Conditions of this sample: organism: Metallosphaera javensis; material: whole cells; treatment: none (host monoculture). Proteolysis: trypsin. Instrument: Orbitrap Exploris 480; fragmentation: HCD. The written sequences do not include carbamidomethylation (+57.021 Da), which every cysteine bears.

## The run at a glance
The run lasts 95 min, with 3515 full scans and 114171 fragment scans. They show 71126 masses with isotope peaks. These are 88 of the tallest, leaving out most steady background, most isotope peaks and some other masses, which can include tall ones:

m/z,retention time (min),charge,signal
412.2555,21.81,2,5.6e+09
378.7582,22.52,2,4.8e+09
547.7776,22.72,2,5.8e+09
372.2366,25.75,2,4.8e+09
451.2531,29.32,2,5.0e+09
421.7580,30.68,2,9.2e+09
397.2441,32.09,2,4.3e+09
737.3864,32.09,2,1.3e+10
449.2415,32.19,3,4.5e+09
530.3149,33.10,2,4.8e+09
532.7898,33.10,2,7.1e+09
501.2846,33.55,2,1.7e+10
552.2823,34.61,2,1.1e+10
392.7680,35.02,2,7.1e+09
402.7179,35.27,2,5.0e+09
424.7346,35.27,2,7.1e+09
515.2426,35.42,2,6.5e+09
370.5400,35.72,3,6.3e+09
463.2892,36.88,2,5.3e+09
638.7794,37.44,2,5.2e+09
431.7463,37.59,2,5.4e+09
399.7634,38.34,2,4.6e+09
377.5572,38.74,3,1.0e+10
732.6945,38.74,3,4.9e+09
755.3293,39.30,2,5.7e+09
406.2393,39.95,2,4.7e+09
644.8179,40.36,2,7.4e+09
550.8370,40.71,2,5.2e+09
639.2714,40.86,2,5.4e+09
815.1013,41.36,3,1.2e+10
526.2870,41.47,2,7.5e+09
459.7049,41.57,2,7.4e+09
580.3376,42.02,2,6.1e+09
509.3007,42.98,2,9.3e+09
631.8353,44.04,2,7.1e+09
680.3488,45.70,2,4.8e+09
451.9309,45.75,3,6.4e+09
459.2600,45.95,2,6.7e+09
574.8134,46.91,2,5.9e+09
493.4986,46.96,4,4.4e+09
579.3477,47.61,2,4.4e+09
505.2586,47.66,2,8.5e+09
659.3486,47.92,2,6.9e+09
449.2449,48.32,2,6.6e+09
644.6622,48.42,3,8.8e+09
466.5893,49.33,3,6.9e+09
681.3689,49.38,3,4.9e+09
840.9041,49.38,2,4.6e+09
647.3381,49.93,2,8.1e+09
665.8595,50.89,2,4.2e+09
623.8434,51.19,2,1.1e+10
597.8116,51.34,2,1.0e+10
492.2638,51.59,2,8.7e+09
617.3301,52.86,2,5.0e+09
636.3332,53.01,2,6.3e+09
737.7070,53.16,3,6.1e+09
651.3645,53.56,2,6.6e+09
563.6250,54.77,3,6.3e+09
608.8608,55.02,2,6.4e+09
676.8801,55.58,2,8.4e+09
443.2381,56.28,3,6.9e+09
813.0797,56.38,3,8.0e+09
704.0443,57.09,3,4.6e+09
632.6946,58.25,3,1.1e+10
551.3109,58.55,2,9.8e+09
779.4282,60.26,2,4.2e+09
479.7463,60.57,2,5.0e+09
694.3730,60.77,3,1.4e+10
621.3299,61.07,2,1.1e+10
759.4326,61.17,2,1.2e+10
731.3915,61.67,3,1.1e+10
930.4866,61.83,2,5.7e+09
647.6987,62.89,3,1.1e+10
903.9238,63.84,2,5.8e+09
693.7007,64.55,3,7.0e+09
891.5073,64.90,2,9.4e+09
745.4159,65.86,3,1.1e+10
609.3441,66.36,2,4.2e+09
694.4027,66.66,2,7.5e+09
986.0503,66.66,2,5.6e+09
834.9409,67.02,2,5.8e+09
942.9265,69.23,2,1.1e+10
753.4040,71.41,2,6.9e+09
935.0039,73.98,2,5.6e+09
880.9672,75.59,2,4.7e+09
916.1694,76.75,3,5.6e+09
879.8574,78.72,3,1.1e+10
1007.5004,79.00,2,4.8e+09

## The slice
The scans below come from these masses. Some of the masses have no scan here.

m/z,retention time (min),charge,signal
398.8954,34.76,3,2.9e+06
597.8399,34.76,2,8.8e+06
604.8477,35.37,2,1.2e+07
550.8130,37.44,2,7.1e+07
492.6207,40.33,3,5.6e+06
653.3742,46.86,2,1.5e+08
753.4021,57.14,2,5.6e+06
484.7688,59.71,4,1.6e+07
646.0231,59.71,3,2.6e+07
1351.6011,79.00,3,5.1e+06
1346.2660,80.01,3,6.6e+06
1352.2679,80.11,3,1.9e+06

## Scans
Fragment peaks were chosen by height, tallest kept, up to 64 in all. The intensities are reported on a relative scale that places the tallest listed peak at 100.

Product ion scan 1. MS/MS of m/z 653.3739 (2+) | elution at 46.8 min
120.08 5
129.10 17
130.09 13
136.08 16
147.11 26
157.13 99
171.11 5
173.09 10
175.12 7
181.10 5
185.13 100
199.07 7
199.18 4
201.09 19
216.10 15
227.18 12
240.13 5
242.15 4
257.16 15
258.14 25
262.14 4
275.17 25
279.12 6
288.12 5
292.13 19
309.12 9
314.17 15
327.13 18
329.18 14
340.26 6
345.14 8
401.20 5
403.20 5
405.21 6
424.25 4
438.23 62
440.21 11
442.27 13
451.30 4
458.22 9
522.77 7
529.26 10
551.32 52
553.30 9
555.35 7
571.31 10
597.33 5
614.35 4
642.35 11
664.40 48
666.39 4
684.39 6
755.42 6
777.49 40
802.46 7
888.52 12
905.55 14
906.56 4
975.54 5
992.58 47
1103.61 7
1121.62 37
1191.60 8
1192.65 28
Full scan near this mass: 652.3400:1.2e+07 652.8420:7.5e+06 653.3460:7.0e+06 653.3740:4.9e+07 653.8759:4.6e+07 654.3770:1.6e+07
Call: LAESQLLLYQK - high
Peak identities:
mz,ion
129.10,y1-H2O
130.09,y1-NH3
136.08,imm Y
147.11,y1
157.13,a2
173.09,int(AE-CO)
185.13,b2
199.18,int(LL-CO)
201.09,int(AE)
216.10,int(SQ)
227.18,int(LL)
242.15,int(QL)
257.16,y2-H2O
258.14,y2-NH3
275.17,y2
288.12,int(AES)
292.13,int(YQ)
314.17,b3
327.13,int(ESQ-H2O)
329.18,int(SQL)
340.26,int(LLL)
345.14,int(ESQ)
401.20,b4
405.21,int(LYQ)
438.23,y3
442.27,int(SQLL)
458.22,int(ESQL)
529.26,b5
551.32,y4
614.35,a6
642.35,b6
664.40,y5
777.49,y6
888.52,y7-NH3
905.55,y7
975.54,y8-NH3
992.58,y8
1103.61,y9-H2O
1121.62,y9
1192.65,y10

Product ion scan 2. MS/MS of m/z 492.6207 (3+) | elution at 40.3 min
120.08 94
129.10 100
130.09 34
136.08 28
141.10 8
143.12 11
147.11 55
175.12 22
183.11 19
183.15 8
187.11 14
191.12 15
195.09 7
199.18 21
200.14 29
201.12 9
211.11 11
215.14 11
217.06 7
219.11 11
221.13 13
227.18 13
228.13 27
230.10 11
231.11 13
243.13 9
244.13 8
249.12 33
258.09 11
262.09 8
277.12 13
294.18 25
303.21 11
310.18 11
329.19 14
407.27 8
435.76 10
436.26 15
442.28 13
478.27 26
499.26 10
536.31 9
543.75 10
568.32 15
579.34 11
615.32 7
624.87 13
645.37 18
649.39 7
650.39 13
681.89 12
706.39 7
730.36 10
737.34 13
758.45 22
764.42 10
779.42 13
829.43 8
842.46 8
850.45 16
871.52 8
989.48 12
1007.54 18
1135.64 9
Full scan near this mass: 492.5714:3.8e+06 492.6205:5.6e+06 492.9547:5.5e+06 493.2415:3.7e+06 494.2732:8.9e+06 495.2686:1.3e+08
Call: LNIKDKDLELFK - high
Peak identities:
mz,ion
120.08,imm F
129.10,y1-H2O
130.09,y1-NH3
147.11,y1
200.14,a2
211.11,b2-NH3
228.13,b2
294.18,y2
407.27,y3
536.31,y4
568.32,y9^2
624.87,y10^2
649.39,y5
681.89,y11^2
764.42,y6
1007.54,y8
1135.64,y9

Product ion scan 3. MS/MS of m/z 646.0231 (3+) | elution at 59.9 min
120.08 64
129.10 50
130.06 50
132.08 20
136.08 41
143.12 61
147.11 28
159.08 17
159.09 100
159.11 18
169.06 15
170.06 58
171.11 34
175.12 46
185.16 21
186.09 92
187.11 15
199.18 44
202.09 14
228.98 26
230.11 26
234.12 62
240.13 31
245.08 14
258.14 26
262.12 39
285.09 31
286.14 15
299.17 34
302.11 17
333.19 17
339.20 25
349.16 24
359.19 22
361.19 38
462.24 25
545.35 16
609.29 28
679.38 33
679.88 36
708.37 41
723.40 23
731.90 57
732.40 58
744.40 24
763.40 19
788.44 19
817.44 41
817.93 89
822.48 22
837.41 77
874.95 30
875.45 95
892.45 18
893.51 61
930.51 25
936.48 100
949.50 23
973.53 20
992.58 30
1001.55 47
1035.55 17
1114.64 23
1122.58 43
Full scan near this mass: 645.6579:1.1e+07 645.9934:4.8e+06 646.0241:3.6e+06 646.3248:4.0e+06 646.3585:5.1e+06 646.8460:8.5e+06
Call: NFVLPGGHLASSFLHLAR - fairly high
Peak identities:
mz,ion
120.08,imm F
175.12,y1
234.12,a2
262.12,b2
333.19,a3
361.19,b3
731.90,y14^2
732.40,y14^2 M+1
788.44,y15^2
930.51,y8
1001.55,y9
1114.64,y10

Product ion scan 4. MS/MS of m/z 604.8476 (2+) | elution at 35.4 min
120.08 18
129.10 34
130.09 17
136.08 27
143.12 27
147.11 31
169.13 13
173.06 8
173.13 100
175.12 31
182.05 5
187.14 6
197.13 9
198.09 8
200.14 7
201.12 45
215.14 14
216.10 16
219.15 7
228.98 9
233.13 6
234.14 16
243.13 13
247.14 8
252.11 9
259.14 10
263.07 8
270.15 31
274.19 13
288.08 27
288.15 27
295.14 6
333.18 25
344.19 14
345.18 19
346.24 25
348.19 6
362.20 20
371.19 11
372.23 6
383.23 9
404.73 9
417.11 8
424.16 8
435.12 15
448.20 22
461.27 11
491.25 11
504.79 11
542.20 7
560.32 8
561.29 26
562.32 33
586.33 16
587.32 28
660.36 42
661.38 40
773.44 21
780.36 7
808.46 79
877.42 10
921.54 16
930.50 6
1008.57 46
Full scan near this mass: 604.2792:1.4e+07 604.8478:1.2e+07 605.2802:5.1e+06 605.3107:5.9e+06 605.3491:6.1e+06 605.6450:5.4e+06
Call: SLSIFVTDGK(me)K - fairly high
Peak identities:
mz,ion
120.08,imm F
129.10,y1-H2O
130.09,y1-NH3
147.11,y1
173.06,int(DG)
173.13,a2
200.14,int(GK(me))
201.12,b2
219.15,int(FV-CO)
247.14,int(FV)
270.15,b3-H2O
288.15,b3
346.24,y3
348.19,int(SIF)
383.23,b4-H2O
404.73,y7^2
461.27,y4
504.79,y9^2
562.32,y5
661.38,y6
808.46,y7
921.54,y8
1008.57,y9

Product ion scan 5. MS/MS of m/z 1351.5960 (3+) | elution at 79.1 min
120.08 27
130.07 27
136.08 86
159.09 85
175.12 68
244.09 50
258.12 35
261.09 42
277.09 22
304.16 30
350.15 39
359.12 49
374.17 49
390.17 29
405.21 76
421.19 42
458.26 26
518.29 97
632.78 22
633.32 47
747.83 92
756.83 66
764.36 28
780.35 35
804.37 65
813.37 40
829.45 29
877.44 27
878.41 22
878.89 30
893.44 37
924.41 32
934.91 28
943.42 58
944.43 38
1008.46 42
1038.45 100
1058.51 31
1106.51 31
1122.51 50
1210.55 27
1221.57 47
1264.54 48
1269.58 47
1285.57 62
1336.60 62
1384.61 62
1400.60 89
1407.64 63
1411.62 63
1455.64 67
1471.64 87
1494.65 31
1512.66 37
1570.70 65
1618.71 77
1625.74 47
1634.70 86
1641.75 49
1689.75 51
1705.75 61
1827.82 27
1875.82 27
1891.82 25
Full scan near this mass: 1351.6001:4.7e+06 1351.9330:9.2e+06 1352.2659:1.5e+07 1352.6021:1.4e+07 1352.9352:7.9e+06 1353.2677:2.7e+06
Call: NEDIDVTHNPEFTLMELYWAYADYNDIM(ox)DLTER - high
Peak identities:
mz,ion
120.08,imm F
136.08,imm Y
159.09,imm W
175.12,y1
244.09,b2
258.12,int(WA)
261.09,int(ME)
304.16,y2
359.12,b3
374.17,int(PEF)
405.21,y3
421.19,int(YWA)
518.29,y4
632.78,b11^2
633.32,y5
747.83,b13-H2O^2
756.83,b13^2
780.35,y6
804.37,b14-H2O^2
813.37,b14^2
878.89,b15^2
893.44,y7
924.41,b8
934.91,b16-NH3^2
943.42,b16^2
1008.46,y8
1038.45,b9
1058.51,y9-CH4SO
1122.51,y9
1221.57,y10-CH4SO
1264.54,b11
1285.57,y10
1336.60,y11-CH4SO
1384.61,b23^2
1400.60,y11
1407.64,y12-CH4SO
1411.62,b12
1471.64,y12
1494.65,b13-H2O
1512.66,b13
1570.70,y13-CH4SO
1625.74,b14
1634.70,y13
1641.75,y14-CH4SO
1705.75,y14
1827.82,y15-CH4SO
1891.82,y15

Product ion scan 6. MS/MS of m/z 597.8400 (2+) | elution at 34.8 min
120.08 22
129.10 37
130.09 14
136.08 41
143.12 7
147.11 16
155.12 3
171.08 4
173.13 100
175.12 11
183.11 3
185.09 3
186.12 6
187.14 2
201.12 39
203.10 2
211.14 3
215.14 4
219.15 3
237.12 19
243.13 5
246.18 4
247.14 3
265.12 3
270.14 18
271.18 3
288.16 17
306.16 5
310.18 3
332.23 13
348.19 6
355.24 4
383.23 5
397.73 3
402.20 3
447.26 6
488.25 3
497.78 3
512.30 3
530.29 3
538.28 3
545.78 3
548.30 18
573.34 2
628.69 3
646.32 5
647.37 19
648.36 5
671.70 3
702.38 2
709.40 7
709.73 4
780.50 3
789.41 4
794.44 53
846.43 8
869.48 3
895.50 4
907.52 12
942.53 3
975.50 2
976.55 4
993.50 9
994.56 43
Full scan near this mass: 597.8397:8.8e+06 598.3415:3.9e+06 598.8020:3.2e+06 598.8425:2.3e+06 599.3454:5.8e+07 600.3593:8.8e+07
Against scan 4, the neutral mass is about 14.02 Da lighter. The peaks in common include scan 4's b2, b3 and y1. Moved by the same mass, divided by the ion's charge: that scan's y3 to 332.23, y4 to 447.26, y7 to 794.44, y7^2 to 397.73, y8 to 907.52.
Call: SLSIFVTDGKK - high
Peak identities:
mz,ion
120.08,imm F
129.10,y1-H2O
130.09,y1-NH3
147.11,y1
173.13,a2
183.11,b2-H2O
186.12,int(GK)
201.12,b2
219.15,int(FV-CO)
247.14,int(FV)
270.14,b3-H2O
288.16,b3
332.23,y3
348.19,int(SIF)
383.23,b4-H2O
397.73,y7^2
402.20,int(TDGK)
447.26,y4
497.78,y9^2
530.29,b5-H2O
548.30,b5
647.37,b6
794.44,y7
907.52,y8
976.55,y9-H2O
994.56,y9

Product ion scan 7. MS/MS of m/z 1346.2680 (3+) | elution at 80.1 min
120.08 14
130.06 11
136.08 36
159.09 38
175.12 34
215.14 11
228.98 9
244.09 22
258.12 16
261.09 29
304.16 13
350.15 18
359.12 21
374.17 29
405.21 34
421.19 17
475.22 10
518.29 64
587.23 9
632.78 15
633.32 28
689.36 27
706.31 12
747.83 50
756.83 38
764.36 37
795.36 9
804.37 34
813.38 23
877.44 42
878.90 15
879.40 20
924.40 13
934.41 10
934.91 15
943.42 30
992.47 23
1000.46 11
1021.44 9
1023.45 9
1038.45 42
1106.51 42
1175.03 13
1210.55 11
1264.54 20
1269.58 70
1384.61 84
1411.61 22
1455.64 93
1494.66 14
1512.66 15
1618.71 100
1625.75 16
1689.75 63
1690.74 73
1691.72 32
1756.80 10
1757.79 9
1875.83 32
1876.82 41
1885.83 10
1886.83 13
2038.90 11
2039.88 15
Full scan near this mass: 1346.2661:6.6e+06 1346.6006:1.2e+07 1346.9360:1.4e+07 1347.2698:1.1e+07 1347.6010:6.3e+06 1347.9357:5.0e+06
Against scan 5, the neutral mass is about 15.98 Da lighter. Shared peaks include scan 5's b14^2, b15^2, b16^2, y1, y2, y3, y4 and y5. Moved by the same mass: that scan's y6 to 764.36, y7 to 877.44, y8 to 992.47, y9 to 1106.51, y10 to 1269.58.
Call: NEDIDVTHNPEFTLMELYWAYADYNDIMDLTER - high
Peak identities:
mz,ion
120.08,imm F
136.08,imm Y
159.09,imm W
175.12,y1
215.14,int(TL)
244.09,b2
258.12,int(WA)
261.09,int(ME)
304.16,y2
359.12,b3
374.17,y6-NH3^2
405.21,y3
421.19,int(YWA)
475.22,int(PEFT)
518.29,y4
587.23,b5
632.78,b11^2
633.32,y5
706.31,b12^2
747.83,b13-H2O^2
756.83,b13^2
764.36,y6
804.37,b14-H2O^2
813.38,b14^2
877.44,y7
878.90,b15^2
879.40,b15^2 M+1
924.40,b8
934.41,b16-H2O^2
934.91,b16-NH3^2
943.42,b16^2
992.47,y8
1038.45,b9
1106.51,y9
1264.54,b11
1269.58,y10
1384.61,y11
1411.61,b12
1455.64,y12
1494.66,b13-H2O
1512.66,b13
1618.71,y13
1625.75,b14
1689.75,y14
1875.83,y15
1876.82,y15 M+1
1885.83,b16
1886.83,b16 M+1
2038.90,y16

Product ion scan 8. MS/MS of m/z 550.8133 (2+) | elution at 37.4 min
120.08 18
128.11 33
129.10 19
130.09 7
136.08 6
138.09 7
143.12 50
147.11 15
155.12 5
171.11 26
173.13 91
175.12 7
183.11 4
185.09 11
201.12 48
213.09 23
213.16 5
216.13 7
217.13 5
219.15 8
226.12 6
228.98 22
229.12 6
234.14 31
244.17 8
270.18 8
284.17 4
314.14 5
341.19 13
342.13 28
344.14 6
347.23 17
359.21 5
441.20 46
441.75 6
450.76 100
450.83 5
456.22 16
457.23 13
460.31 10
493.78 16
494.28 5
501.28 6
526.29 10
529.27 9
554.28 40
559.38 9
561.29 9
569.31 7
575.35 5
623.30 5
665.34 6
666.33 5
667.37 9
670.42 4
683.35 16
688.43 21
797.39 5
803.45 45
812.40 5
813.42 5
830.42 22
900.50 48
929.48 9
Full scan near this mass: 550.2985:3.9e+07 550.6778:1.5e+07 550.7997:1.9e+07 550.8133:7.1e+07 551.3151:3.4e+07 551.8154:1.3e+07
Call: VTPDEVIISK - high
Peak identities:
mz,ion
129.10,y1-H2O
130.09,y1-NH3
147.11,y1
173.13,a2
183.11,b2-H2O
185.09,int(PD-CO)
201.12,b2
213.09,int(PD)
213.16,int(VI)
216.13,y2-H2O
229.12,int(EV)
234.14,y2
270.18,a3
342.13,int(PDE)
344.14,int(DEV)
347.23,y3
441.20,int(PDEV)
441.75,y8-H2O^2
450.76,y8^2
457.23,int(DEVI)
460.31,y4
501.28,y9^2
554.28,int(PDEVI)
559.38,y5
623.30,b6-H2O
667.37,int(PDEVII)
670.42,y6-H2O
688.43,y6
803.45,y7
900.50,y8

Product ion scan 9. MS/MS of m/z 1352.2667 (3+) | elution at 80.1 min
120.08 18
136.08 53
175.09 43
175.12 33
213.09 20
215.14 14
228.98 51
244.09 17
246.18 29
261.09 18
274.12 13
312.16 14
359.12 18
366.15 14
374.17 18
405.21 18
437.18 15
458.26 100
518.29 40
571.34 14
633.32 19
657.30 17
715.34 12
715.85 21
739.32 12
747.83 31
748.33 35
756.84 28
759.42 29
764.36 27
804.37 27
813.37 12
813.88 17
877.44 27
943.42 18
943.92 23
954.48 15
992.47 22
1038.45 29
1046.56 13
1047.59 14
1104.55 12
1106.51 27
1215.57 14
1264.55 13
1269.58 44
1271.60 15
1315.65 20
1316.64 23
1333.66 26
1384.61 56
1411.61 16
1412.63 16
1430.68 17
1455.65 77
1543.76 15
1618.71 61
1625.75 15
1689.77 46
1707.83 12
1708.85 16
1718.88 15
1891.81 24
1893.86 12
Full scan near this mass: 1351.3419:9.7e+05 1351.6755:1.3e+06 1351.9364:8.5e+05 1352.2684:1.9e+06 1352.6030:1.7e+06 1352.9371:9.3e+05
Call: NEDIDVTHNPEFTLMELYW(ox)AYADYNDIMDLTER with an M+2 precursor - high
Peak identities:
mz,ion
120.08,imm F
136.08,imm Y
175.12,y1
215.14,int(TL)
244.09,b2
261.09,int(ME)
274.12,int(W(ox)A)
359.12,b3
366.15,int(YW(ox))
374.17,y6-NH3^2
405.21,y3
437.18,int(YW(ox)A)
518.29,y4
633.32,y5
747.83,b13-H2O^2
748.33,b13-NH3^2
756.84,b13^2
764.36,y6
804.37,b14-H2O^2
813.37,b14^2
813.88,b14^2 M+1
877.44,y7
943.42,b16^2
943.92,b16^2 M+1
992.47,y8
1038.45,b9
1106.51,y9
1264.55,b11
1269.58,y10
1384.61,y11
1411.61,b12
1455.65,y12
1618.71,y13
1625.75,b14
1891.81,y15

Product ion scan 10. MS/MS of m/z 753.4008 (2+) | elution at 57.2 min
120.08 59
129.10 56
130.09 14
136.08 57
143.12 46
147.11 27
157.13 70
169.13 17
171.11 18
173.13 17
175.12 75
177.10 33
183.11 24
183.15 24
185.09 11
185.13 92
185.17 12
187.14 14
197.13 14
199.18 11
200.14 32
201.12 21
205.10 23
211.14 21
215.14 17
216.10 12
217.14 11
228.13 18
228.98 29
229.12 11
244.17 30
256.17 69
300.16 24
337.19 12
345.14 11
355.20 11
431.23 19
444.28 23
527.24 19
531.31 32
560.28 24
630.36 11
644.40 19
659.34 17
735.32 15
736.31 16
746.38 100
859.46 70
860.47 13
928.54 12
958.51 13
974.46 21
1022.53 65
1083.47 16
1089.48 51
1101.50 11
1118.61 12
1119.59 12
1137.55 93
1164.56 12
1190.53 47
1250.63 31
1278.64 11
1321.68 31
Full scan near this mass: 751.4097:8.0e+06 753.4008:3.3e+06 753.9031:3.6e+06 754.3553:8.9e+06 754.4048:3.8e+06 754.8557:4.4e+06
Call: ALALDYLSVEQQR - high
Peak identities:
mz,ion
136.08,imm Y
157.13,a2
173.13,int(LS-CO)
175.12,y1
183.11,int(LS-H2O)
185.13,b2
201.12,int(LS)
229.12,int(LD)
256.17,b3
300.16,int(ALD)
431.23,y3
560.28,y4
659.34,y5
746.38,y6
859.46,y7
1022.53,y8
1137.55,y9
1250.63,y10
1321.68,y11

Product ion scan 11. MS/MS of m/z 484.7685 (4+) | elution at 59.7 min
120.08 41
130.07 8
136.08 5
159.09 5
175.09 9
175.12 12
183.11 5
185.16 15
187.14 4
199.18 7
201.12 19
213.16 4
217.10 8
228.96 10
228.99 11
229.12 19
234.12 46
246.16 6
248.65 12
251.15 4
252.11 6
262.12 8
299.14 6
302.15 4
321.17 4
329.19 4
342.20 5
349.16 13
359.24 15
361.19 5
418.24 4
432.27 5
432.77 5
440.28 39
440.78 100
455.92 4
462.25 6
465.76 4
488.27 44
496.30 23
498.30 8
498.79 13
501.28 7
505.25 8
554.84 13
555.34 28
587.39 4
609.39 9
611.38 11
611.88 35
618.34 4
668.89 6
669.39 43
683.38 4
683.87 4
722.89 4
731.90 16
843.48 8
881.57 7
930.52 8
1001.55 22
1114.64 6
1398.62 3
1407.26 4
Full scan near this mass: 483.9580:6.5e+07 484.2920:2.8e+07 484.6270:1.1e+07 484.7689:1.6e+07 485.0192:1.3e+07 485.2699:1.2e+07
Same neutral mass as scan 3, at another charge and at about the same time. Recurring here: that scan's b2, b3, y1, y8, y9, y10 and y14^2.
Call: NFVLPGGHLASSFLHLAR - high
Peak identities:
mz,ion
120.08,imm F
175.12,y1
234.12,a2
246.16,y2
248.65,y4^2
252.11,int(GGH)
262.12,b2
349.16,int(PGGH)
359.24,y3
361.19,b3
455.92,y13^3
462.25,int(PGGHL)
465.76,y8^2
488.27,y14^3
496.30,y4
501.28,y9^2
609.39,y5
683.38,y13^2
722.89,y14-H2O^2
731.90,y14^2
843.48,y7
930.52,y8
1001.55,y9
1114.64,y10

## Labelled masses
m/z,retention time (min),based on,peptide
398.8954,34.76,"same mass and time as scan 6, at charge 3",SLSIFVTDGKK
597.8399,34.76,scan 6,SLSIFVTDGKK
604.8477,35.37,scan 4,SLSIFVTDGK(me)K
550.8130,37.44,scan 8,VTPDEVIISK
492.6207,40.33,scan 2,LNIKDKDLELFK
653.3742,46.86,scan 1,LAESQLLLYQK
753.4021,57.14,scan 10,ALALDYLSVEQQR
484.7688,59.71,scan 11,NFVLPGGHLASSFLHLAR
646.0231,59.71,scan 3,NFVLPGGHLASSFLHLAR
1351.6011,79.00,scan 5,NEDIDVTHNPEFTLMELYWAYADYNDIM(ox)DLTER
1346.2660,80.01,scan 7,NEDIDVTHNPEFTLMELYWAYADYNDIMDLTER
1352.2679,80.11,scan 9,NEDIDVTHNPEFTLMELYW(ox)AYADYNDIMDLTER with an M+2 precursor